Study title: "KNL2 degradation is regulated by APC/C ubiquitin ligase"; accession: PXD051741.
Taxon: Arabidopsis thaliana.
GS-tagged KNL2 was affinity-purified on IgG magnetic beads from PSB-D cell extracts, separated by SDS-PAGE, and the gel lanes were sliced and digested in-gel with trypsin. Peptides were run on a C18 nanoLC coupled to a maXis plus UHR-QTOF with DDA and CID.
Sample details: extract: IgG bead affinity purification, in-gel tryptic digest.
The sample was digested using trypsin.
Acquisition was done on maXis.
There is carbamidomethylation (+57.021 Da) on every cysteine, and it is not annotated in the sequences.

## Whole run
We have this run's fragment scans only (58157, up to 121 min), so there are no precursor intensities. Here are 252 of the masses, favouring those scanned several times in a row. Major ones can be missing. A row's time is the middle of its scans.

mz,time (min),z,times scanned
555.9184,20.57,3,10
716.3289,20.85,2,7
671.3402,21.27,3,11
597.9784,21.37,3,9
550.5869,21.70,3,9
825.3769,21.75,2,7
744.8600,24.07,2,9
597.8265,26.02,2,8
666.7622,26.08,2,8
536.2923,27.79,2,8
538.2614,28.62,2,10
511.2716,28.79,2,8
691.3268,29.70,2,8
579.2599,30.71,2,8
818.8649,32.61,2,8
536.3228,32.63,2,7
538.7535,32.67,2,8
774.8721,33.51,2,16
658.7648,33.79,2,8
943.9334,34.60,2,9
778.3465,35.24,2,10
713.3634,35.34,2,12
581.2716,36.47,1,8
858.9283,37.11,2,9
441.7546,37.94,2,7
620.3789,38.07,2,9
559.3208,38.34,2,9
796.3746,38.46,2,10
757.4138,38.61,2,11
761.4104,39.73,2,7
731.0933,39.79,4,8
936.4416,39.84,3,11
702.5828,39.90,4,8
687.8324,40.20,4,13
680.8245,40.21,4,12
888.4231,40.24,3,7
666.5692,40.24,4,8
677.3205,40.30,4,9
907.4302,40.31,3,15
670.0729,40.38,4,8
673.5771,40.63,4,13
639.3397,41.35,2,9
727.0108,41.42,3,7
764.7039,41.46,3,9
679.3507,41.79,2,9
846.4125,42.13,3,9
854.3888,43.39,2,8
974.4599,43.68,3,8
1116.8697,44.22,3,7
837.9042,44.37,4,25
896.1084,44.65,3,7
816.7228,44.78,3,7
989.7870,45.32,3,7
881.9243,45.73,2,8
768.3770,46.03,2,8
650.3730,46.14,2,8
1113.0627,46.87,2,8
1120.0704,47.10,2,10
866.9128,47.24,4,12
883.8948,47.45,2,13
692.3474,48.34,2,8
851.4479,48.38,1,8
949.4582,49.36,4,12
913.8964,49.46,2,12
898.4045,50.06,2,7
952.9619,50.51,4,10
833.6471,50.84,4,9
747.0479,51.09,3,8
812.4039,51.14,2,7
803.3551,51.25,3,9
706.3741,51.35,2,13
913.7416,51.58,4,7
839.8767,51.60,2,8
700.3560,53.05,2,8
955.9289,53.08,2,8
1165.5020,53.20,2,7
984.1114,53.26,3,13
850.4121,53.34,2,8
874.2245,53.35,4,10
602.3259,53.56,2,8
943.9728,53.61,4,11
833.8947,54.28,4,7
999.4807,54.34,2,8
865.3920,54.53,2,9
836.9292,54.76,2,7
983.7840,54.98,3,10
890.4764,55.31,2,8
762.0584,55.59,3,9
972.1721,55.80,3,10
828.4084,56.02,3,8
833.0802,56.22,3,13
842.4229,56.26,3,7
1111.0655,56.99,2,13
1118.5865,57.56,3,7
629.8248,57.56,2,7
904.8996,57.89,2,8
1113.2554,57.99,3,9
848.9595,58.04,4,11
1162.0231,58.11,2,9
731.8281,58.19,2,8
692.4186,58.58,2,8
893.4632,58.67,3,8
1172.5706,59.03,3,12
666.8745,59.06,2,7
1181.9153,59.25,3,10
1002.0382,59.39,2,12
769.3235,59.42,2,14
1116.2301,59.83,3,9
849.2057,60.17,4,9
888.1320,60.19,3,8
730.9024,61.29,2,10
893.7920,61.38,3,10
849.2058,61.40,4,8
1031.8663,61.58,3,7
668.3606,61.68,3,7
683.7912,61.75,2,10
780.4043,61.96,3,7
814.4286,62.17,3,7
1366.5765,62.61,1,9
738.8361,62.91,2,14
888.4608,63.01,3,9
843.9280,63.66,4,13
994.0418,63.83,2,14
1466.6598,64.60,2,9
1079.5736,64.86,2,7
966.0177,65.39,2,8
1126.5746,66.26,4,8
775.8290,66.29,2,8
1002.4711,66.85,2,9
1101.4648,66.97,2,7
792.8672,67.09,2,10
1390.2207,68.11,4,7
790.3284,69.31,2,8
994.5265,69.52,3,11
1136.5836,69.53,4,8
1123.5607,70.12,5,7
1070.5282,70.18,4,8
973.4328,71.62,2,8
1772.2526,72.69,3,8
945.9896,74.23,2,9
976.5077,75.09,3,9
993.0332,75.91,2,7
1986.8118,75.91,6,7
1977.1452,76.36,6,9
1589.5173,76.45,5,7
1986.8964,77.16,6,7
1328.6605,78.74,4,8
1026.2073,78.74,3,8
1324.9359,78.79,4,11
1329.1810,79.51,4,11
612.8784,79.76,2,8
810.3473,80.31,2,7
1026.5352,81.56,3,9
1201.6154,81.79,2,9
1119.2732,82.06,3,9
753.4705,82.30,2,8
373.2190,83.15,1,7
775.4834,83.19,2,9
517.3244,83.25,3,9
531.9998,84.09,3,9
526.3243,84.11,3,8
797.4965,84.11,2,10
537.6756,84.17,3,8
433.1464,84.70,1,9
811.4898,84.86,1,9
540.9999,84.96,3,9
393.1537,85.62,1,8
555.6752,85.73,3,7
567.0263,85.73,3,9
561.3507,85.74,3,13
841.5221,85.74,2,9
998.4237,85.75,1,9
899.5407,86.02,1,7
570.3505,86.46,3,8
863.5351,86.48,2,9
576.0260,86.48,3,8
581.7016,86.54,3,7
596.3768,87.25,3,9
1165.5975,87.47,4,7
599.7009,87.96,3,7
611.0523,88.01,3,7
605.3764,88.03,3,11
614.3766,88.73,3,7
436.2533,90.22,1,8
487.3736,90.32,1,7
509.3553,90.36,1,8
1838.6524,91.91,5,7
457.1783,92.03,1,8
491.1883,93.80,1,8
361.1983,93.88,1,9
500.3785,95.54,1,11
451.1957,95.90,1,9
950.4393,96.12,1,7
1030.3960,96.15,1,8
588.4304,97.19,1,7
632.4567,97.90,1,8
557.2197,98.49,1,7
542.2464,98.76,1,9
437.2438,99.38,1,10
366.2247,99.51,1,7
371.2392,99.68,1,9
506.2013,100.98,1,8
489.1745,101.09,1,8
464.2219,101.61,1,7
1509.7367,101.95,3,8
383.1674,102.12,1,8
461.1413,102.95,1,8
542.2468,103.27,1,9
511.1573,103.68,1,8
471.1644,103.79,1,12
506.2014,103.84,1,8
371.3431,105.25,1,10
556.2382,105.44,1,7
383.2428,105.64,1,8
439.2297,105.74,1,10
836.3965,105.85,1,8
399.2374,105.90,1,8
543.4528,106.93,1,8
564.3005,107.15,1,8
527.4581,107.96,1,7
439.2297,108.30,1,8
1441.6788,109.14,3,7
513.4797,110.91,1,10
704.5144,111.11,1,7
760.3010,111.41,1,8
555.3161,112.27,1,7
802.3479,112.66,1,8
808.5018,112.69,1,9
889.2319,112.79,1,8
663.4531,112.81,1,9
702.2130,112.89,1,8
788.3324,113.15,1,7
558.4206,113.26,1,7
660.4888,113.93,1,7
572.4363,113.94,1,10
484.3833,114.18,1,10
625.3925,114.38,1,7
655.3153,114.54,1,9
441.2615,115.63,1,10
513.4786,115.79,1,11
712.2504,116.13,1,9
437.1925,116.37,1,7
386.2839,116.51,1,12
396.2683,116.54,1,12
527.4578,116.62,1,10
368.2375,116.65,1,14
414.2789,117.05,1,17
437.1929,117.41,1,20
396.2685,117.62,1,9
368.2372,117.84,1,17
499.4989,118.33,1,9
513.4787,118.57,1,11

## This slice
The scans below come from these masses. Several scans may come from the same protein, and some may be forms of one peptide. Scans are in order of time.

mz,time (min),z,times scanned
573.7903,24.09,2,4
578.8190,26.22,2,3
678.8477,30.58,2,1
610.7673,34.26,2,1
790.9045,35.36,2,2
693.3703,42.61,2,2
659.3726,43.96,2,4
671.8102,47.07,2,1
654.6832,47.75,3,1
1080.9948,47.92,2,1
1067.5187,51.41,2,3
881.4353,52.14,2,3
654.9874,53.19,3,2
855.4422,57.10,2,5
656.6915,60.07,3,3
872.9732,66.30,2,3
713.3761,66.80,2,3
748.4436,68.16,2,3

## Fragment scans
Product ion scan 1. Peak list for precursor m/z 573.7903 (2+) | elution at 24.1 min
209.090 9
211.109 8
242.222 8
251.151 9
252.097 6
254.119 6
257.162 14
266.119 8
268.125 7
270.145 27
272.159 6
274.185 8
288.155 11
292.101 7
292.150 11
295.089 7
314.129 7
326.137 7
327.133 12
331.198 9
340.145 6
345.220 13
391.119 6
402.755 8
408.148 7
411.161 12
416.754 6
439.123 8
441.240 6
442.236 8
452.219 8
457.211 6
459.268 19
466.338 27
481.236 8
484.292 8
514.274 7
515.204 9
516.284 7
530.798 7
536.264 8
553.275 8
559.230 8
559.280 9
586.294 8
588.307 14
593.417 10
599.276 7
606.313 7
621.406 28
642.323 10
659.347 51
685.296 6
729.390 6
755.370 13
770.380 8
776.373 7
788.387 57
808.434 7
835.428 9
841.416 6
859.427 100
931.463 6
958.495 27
Plausible peptides:
1) STVAEAENAVR: 0.99
Protein: Protein CTR9 homolog (VIP6, B5X0I6)
Annotation:
y2-NH3: 257.162
b3-H2O: 270.145
int. TVA: 272.159
y2: 274.185
b3: 288.155
y3: 345.220
y4-NH3: 442.236
y4: 459.268
y5: 588.307
y6-NH3: 642.323
y6: 659.347
y7-H2O: 770.380
y7: 788.387
y8-H2O: 841.416
y8: 859.427
y9: 958.495

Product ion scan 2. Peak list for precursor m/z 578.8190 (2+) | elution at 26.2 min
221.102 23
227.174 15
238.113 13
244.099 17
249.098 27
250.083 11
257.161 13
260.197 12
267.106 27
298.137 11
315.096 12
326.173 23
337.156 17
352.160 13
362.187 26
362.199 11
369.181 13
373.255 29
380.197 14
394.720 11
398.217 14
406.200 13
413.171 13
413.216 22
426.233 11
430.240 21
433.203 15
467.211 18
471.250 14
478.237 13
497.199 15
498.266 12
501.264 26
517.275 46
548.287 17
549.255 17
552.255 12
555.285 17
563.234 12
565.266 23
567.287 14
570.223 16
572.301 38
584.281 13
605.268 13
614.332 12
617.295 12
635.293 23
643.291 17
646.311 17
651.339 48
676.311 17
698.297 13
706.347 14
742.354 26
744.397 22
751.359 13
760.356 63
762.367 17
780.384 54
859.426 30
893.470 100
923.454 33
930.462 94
Plausible peptides:
1) LIAVNESPSAR: 0.99
Protein: tRNA wybutosine-synthesizing protein 2/3/4 (At4g04670, Q8W4K1)
Annotation:
b2: 227.174
y4-NH3: 413.216
y4: 430.240
y5: 517.275
y6: 646.311
y7-H2O: 742.354
y7: 760.356
y8: 859.426
b9-H2O: 893.470
y9: 930.462

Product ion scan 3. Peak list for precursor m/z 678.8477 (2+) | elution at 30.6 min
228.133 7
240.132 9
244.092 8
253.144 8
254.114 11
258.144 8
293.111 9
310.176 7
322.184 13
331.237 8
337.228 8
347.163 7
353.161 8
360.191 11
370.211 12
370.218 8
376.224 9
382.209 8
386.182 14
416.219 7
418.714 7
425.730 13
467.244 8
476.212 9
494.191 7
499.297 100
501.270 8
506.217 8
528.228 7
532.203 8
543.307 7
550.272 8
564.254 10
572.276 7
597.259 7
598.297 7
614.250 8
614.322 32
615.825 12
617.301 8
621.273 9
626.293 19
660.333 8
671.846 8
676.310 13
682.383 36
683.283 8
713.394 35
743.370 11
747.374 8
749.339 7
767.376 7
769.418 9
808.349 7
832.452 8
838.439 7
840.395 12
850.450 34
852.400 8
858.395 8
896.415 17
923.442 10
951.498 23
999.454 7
Plausible peptides:
1) EYLTHVDPNIR: 0.99
Protein: Serine/threonine-protein kinase TIO (TIO, Q2QAV0)
Annotation:
b2: 293.111
y7++: 425.730
y8-H2O++: 467.244
y4: 499.297
y5: 614.322
b5-H2O: 626.293
y6: 713.394
b6: 743.370
b7-H2O: 840.395
y7: 850.450
b7: 858.395
y8: 951.498

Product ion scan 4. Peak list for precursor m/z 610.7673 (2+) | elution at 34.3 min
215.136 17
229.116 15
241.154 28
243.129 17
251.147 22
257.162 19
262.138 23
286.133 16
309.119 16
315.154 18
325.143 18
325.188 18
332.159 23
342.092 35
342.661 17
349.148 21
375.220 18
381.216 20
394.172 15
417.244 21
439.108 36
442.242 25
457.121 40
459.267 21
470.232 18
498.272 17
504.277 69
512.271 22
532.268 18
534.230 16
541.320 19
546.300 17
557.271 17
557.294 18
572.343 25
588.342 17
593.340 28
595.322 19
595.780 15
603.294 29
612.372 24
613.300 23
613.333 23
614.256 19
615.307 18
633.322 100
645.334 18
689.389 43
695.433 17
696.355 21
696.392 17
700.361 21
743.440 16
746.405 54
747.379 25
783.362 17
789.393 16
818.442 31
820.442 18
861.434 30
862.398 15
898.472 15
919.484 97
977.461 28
Plausible peptides:
1) EDDDLESLER: 0.99
Protein: Transmembrane 9 superfamily member 1 (TMN1, Q940G0)
Annotation:
b3-H2O: 342.092
y3: 417.244
b4-H2O: 457.121
y4: 504.277
y5-H2O: 615.307
y5: 633.322
y6: 746.405
y7: 861.434

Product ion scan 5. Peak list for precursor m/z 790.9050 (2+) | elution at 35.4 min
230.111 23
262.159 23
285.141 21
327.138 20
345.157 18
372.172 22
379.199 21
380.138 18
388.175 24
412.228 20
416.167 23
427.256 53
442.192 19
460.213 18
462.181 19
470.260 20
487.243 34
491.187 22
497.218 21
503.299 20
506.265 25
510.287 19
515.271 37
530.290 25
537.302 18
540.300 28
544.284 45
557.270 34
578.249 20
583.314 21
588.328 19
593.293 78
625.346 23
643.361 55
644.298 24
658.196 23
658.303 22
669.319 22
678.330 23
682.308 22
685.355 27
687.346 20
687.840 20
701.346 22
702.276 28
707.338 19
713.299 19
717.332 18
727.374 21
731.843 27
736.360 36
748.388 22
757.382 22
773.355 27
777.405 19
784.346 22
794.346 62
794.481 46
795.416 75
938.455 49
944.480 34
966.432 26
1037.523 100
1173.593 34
Plausible peptides:
1) LIESGHSVDVPWNK: 0.60
2) anything else: 0.40
Protein: Protein CTR9 homolog (VIP6, B5X0I6), if the peptide is right
Annotation:
y4: 544.284
y5: 643.361
b9: 938.455
y8: 944.480
b10: 1037.523

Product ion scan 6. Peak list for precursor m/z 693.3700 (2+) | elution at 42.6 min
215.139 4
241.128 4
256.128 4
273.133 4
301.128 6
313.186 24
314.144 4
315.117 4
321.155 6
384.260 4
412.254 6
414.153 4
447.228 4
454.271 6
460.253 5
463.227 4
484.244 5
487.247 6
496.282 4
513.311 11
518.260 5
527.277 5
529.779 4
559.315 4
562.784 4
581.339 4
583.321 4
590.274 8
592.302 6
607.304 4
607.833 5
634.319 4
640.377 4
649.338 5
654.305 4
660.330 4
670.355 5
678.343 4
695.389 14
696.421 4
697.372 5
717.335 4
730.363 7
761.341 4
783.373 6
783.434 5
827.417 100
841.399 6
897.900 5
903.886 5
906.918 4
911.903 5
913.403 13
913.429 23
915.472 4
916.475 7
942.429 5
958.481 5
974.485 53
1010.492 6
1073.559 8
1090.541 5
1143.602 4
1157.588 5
Plausible peptides:
1) ALQVFPGCPAAVR: 0.90
Protein: Protein CTR9 homolog (VIP6, B5X0I6)
Annotation:
b3: 313.186
a4: 384.260
b4: 412.254
y5-NH3: 496.282
y5: 513.311
y12-NH3++: 649.338
b7-H2O: 695.389
y7: 730.363
y8: 827.417
y9: 974.485
y10: 1073.559

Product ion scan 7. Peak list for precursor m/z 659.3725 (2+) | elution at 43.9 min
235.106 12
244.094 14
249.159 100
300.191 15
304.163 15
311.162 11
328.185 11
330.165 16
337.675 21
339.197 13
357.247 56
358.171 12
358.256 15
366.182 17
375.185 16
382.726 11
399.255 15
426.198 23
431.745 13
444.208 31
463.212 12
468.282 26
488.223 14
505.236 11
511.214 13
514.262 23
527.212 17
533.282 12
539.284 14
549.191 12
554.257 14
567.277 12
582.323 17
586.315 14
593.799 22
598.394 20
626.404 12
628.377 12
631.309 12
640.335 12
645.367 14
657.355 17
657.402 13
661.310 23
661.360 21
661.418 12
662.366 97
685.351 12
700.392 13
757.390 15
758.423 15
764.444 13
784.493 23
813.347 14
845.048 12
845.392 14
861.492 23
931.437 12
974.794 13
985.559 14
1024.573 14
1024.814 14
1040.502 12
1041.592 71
Plausible peptides:
1) YIGEASVLQPLK: 0.90
Protein: Serine/threonine-protein kinase TIO (TIO, Q2QAV0)
Annotation:
a2: 249.159
int. SVL: 300.191
y3: 357.247
b4: 463.212
y4-NH3: 468.282
y5: 598.394
y7: 784.493
y10-NH3: 1024.573
y10: 1041.592

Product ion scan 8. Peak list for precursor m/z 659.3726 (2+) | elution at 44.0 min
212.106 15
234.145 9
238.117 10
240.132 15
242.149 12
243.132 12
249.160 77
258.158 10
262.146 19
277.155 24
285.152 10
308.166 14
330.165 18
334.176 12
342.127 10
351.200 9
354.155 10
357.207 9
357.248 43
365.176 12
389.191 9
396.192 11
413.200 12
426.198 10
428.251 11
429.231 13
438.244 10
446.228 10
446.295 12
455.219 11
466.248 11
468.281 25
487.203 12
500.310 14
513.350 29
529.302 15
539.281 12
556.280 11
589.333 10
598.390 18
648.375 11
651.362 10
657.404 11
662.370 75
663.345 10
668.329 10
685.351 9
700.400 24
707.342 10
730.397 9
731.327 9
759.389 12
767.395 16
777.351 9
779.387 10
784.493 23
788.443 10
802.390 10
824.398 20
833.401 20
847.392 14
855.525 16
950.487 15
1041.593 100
The same precursor as scan 7 and at about the same time. The peaks in common include that scan's y3, y5, y7 and y10.
Plausible peptides:
1) YIGEASVLQPLK: 0.99
Protein: Serine/threonine-protein kinase TIO (TIO, Q2QAV0)
Annotation:
a2: 249.160
b2: 277.155
b3: 334.176
y3: 357.248
int. SVLQ: 428.251
y4-NH3: 468.281
y5: 598.390
y7: 784.493
y8: 855.525
y10: 1041.593

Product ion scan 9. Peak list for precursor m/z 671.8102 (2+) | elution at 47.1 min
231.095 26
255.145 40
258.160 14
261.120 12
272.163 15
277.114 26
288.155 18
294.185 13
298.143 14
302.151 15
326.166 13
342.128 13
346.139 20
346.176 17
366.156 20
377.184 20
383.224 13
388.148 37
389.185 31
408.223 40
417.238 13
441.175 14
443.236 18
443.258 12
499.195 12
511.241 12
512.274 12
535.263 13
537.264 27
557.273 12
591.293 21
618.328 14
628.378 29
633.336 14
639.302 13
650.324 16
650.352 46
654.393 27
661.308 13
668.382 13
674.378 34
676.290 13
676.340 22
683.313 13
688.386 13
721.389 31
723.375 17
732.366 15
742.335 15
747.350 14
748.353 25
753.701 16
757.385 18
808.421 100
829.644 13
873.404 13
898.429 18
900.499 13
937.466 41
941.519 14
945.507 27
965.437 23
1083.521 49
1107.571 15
Plausible peptides:
1) EEFESALENFK: 0.99
Protein: Protein CTR9 homolog (VIP6, B5X0I6)
Annotation:
a2: 231.095
int. SAL: 272.163
y2: 294.185
b3-H2O: 388.148
y3: 408.223
y4: 537.264
y5: 650.352
y6: 721.389
y7: 808.421
y8: 937.466

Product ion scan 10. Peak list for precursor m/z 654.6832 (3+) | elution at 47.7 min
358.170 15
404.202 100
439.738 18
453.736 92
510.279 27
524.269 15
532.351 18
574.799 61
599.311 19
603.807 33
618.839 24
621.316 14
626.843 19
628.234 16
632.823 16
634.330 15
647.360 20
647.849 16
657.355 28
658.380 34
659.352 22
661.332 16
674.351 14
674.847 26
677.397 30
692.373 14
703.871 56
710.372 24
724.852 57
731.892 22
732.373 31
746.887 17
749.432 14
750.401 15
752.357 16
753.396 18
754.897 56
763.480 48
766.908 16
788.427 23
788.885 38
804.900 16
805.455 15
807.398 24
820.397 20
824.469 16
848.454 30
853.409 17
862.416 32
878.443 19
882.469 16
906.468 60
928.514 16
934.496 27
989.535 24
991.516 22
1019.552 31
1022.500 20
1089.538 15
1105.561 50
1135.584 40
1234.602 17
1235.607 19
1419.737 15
Plausible peptides:
1) SITQLANVLTTAEEDKTK: 0.90
Protein: Serine/threonine-protein kinase TIO (TIO, Q2QAV0)
Annotation:
y12++: 674.847
y13++: 710.372
y14++: 766.908
y7: 820.397
y9: 1022.500
y10: 1135.584
y13: 1419.737

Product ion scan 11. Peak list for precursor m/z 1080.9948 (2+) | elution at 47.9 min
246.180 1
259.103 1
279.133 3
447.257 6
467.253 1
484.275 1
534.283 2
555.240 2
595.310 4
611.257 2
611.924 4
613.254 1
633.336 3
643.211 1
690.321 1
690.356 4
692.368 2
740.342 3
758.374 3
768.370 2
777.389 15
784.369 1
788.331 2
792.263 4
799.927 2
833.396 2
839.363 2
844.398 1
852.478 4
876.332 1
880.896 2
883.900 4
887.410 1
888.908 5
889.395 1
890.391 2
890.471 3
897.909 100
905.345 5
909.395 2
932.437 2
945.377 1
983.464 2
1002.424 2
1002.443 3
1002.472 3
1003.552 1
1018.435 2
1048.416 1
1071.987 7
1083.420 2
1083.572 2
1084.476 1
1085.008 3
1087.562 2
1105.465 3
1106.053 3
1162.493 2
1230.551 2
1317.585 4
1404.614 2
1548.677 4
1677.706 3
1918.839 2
Plausible peptides:
1) QILEEGSSSDIDEYYADVK: 0.99
Protein: Protein CTR9 homolog (VIP6, B5X0I6)
Annotation:
y2: 246.180
b4-NH3: 467.253
b4: 484.275
y5: 595.310
b7-NH3: 740.342
y6: 758.374
y15++: 839.363
b8: 844.398
y7: 887.410
y8: 1002.443
parent-H2O++: 1071.987
y10: 1230.551
y11: 1317.585
y12: 1404.614
y14: 1548.677
y15: 1677.706

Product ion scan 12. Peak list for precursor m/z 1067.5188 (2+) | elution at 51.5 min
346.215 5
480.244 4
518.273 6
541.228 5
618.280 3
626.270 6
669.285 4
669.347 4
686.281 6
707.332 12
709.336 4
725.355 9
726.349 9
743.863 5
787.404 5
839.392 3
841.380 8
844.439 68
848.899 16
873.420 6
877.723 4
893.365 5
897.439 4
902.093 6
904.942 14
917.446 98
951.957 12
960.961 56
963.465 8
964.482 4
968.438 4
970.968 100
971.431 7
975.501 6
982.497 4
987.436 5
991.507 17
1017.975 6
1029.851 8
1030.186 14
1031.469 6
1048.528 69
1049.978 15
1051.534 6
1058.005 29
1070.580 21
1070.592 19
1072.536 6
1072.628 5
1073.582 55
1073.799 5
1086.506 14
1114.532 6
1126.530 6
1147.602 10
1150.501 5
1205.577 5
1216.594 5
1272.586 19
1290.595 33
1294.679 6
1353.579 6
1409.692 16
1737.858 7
Plausible peptides:
1) VNSPPTEDFVGFPTQEEIK: 0.99
Protein: Serine/threonine-protein kinase TIO (TIO, Q2QAV0)
Annotation:
b7-H2O: 707.332
y7: 844.439
y16++: 917.446
y17-H2O++: 951.957
y17++: 960.961
b9: 987.436
y8: 991.507
y18++: 1017.975
y9: 1048.528
b10: 1086.506
y10: 1147.602
b12-H2O: 1272.586
b12: 1290.595
y12: 1409.692

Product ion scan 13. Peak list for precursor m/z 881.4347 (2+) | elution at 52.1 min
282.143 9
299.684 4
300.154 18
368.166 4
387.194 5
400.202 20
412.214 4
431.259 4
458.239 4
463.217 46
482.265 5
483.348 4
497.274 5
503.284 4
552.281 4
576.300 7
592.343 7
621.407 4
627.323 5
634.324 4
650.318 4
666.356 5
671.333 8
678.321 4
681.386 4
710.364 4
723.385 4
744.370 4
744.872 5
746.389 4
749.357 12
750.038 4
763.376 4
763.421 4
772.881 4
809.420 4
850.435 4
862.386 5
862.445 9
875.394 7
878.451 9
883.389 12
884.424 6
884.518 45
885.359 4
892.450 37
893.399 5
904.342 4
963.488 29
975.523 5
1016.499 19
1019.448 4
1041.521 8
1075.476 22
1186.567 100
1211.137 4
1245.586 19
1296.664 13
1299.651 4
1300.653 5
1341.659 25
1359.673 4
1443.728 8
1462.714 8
Plausible peptides:
1) (+42.01)-ASVYIPVQNSEEEVR: 0.90
Protein: Protein CTR9 homolog (VIP6, B5X0I6)
Annotation:
b3-H2O: 282.143
b3: 300.154
b4: 463.217
b5: 576.300
y13-NH3++: 772.881
y7: 862.386
y10: 1186.567
y11: 1299.651
y11 13C: 1300.653
y12: 1462.714

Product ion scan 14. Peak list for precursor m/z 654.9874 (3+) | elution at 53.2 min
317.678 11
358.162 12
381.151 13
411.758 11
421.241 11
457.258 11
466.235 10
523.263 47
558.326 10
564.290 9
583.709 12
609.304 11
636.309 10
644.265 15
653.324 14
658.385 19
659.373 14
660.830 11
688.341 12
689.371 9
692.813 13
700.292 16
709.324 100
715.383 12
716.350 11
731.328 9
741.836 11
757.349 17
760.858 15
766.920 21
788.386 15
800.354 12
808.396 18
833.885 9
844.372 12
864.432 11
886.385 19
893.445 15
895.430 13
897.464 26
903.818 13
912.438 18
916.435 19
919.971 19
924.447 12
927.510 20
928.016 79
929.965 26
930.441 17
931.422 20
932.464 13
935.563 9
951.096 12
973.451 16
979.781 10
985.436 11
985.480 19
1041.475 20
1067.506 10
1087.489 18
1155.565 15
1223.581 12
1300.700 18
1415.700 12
Plausible peptides:
1) GVEDYHVIELVGEGSFGR: 0.90
Protein: Serine/threonine-protein kinase TIO (TIO, Q2QAV0)
Annotation:
y4: 466.235
y5: 523.263
y7: 709.324
b7: 800.354
y8: 808.396
b8-H2O: 895.430
b10: 1155.565

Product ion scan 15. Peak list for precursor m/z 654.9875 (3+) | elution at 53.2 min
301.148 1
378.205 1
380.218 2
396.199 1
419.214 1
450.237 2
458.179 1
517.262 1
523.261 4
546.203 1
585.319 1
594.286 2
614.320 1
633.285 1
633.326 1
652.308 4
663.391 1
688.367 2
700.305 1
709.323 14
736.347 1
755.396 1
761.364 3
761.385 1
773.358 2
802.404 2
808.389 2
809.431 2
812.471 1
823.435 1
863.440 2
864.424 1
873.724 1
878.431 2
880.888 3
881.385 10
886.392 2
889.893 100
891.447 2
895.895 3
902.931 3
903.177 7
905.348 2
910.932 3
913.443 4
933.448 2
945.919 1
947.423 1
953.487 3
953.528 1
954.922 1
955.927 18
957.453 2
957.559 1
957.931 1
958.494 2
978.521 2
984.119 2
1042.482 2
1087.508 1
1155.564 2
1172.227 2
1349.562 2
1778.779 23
Same precursor as scan 14 and at about the same time. The peaks in common include scan 14's b10, y5, y7 and y8.
Plausible peptides:
1) GVEDYHVIELVGEGSFGR: 0.90
Protein: Serine/threonine-protein kinase TIO (TIO, Q2QAV0)
Annotation:
y5: 523.261
y6: 652.308
y7: 709.323
y8: 808.389
b8: 913.443
y17++: 953.487
b9: 1042.482
b10: 1155.564

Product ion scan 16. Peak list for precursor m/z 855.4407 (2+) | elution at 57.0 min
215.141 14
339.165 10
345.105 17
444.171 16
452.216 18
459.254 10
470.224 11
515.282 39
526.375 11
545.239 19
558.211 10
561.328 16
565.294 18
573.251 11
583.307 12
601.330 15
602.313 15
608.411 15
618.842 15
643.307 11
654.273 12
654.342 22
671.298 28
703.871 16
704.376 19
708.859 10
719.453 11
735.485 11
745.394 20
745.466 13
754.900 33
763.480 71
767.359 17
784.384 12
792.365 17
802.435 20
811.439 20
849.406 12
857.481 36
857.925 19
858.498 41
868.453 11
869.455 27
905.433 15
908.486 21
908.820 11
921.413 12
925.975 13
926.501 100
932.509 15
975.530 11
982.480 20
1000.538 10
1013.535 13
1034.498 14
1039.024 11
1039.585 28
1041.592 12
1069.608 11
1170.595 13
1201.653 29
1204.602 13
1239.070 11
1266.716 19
Plausible peptides:
1) NDDVNILPLDALQNR: 0.90
Protein: Serine/threonine-protein kinase TIO (TIO, Q2QAV0)
Annotation:
b3: 345.105
b4: 444.171
b5: 558.211
y5: 601.330
b6-NH3: 654.273
b6: 671.298
b7-NH3: 767.359
b7: 784.384
y7-H2O: 811.439
y8-H2O: 908.486
y8: 926.501
y9: 1039.585
y11: 1266.716

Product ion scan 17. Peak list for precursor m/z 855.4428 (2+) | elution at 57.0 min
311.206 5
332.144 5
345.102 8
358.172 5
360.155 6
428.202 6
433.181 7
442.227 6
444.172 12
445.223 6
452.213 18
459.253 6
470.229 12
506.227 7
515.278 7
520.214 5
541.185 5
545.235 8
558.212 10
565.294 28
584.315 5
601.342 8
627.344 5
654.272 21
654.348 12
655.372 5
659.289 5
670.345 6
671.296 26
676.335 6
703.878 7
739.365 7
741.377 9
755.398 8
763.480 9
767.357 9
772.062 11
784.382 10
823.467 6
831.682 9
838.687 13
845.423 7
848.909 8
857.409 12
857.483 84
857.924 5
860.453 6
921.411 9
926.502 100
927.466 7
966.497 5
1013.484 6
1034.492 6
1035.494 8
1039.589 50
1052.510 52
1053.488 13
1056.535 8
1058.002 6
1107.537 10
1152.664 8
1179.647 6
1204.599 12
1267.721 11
The same precursor as scan 16 and at about the same time. The peaks in common include that scan's b3, b4, b5, b6, b7, y5, y8 and y9.
Plausible peptides:
1) NDDVNILPLDALQNR: 0.90
Protein: Serine/threonine-protein kinase TIO (TIO, Q2QAV0)
Annotation:
b3: 345.102
int. DVNI: 442.227
b4: 444.172
b5-NH3: 541.185
b5: 558.212
y5-NH3: 584.315
y5: 601.342
b6-NH3: 654.272
b6: 671.296
b7-NH3: 767.357
b7: 784.382
y8: 926.502
y9: 1039.589
y10: 1152.664

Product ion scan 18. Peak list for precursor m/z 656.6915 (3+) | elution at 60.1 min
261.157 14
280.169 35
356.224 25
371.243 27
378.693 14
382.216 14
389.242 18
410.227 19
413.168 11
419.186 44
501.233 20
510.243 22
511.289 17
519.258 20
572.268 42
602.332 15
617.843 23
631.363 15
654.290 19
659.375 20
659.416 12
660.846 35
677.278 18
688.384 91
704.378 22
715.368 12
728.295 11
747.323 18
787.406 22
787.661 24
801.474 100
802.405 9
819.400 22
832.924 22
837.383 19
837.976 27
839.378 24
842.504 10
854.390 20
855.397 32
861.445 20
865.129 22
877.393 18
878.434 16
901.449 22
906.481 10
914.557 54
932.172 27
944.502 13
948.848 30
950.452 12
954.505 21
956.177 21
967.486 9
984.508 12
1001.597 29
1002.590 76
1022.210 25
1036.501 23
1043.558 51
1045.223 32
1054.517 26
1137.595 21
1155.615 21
Plausible peptides:
1) VDDKNPNALSLLGELELK: 0.90
Protein: Protein CTR9 homolog (VIP6, B5X0I6)
Annotation:
y3: 389.242
b8-NH3++: 419.186
b10-NH3++: 519.258
b5: 572.268
y5: 631.363
b13-NH3++: 660.846
y6: 688.384
y7: 801.474
b8-NH3: 837.383
b8: 854.390
y8: 914.557
b9-NH3: 950.452
b9: 967.486
y9: 1001.597
b10-H2O: 1036.501
b10: 1054.517

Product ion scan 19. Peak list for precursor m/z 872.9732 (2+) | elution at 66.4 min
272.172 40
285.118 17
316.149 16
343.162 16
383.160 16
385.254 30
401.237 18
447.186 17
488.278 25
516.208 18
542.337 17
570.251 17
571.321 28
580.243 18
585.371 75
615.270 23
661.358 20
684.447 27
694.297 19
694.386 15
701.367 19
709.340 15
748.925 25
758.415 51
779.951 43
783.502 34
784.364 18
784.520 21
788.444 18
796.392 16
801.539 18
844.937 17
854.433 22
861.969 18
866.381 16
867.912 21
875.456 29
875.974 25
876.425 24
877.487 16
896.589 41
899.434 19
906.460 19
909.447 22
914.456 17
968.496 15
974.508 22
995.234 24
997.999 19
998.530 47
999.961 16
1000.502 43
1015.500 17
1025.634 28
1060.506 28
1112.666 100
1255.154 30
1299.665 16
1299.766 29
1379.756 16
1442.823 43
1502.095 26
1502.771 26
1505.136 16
Plausible peptides:
1) GSSAGSSVSELVVSLIPR: 0.99
Protein: Serine/threonine-protein kinase TIO (TIO, Q2QAV0)
Annotation:
y2: 272.172
b4-H2O: 285.118
int. VSE: 316.149
y3: 385.254
b6: 447.186
b7-H2O: 516.208
y5: 585.371
b8-H2O: 615.270
y6: 684.447
y15-NH3++: 748.925
y7: 783.502
y8: 896.589
y9: 1025.634
y10: 1112.666
y14: 1442.823

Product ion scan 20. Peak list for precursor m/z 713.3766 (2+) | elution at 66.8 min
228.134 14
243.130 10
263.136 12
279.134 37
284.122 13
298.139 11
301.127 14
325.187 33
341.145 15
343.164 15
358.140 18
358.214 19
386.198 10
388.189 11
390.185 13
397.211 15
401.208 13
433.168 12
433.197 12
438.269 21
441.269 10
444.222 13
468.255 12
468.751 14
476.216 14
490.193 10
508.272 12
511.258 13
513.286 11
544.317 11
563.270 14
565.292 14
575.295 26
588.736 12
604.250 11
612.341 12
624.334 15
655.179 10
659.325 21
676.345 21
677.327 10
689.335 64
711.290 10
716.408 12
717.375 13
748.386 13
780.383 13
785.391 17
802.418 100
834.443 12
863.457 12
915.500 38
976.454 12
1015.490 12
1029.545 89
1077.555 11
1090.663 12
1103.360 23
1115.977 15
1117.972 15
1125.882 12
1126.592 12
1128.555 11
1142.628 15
Plausible peptides:
1) ADPLNILNDVWR: 0.99
Protein: tRNA wybutosine-synthesizing protein 2/3/4 (At4g04670, Q8W4K1)
Annotation:
b3: 284.122
int. PLN: 325.187
b4: 397.211
int. PLNI: 438.269
y4: 575.295
b6: 624.334
y5: 689.335
y6-NH3: 785.391
y6: 802.418
b8-NH3: 834.443
y7: 915.500
y8: 1029.545
y9: 1142.628

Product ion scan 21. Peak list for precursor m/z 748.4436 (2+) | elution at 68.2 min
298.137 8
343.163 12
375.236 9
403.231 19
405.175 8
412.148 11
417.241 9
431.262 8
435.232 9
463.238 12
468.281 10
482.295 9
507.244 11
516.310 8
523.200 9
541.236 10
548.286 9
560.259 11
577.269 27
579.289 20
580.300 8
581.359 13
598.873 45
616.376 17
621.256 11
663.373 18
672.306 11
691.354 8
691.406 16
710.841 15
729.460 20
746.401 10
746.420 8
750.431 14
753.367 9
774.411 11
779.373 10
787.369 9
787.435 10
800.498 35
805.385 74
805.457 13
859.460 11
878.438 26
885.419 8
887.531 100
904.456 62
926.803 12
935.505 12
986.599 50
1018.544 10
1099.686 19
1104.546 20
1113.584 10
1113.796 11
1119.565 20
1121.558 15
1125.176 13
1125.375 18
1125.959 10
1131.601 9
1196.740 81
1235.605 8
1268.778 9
Plausible peptides:
1) VEAPLVSAIQLLSR: 0.99
Protein: Serine/threonine-protein kinase TIO (TIO, Q2QAV0)
Annotation:
y3: 375.236
int. PLVSA: 468.281
y11++: 598.873
y5: 616.376
y6: 729.460
y7: 800.498
y8: 887.531
y9: 986.599
y10: 1099.686
y11: 1196.740

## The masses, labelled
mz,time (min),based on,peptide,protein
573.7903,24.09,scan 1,STVAEAENAVR,VIP6
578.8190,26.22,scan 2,LIAVNESPSAR,At4g04670
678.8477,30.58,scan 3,EYLTHVDPNIR,TIO
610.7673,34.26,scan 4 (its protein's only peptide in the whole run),EDDDLESLER,TMN1 (rests on one peptide)
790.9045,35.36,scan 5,LIESGHSVDVPWNK (uncertain),"VIP6, if the peptide is right"
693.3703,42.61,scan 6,ALQVFPGCPAAVR,VIP6
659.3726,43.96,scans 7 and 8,YIGEASVLQPLK,TIO
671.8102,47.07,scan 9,EEFESALENFK,VIP6
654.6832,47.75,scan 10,SITQLANVLTTAEEDKTK,TIO
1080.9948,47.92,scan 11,QILEEGSSSDIDEYYADVK,VIP6
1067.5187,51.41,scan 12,VNSPPTEDFVGFPTQEEIK,TIO
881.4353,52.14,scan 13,(+42.01)-ASVYIPVQNSEEEVR,VIP6
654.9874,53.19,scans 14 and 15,GVEDYHVIELVGEGSFGR,TIO
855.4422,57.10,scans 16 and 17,NDDVNILPLDALQNR,TIO
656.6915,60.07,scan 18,VDDKNPNALSLLGELELK,VIP6
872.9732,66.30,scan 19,GSSAGSSVSELVVSLIPR,TIO
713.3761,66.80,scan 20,ADPLNILNDVWR,At4g04670
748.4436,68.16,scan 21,VEAPLVSAIQLLSR,TIO

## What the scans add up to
- Scans 1, 6, 9, 11, 13 and 18: 6 peptides of Protein CTR9 homolog (VIP6, B5X0I6). These scans cover residues 2-16, 61-79, 188-200, 463-473, 587-604 and 813-823 of its 1091 residues. Scan 5 may belong here too.
- Scans 2 and 20: 2 peptides of tRNA wybutosine-synthesizing protein 2/3/4 (At4g04670, Q8W4K1). These scans cover residues 315-325 and 344-355 of its 995 residues.
- Scans 3, 7, 8, 10, 12, 14, 15, 16, 17, 19 and 21: 8 peptides of Serine/threonine-protein kinase TIO (TIO, Q2QAV0). These scans cover residues 2-19, 321-339, 576-590, 634-647, 788-805, 1106-1128 and 1194-1211 of its 1322 residues.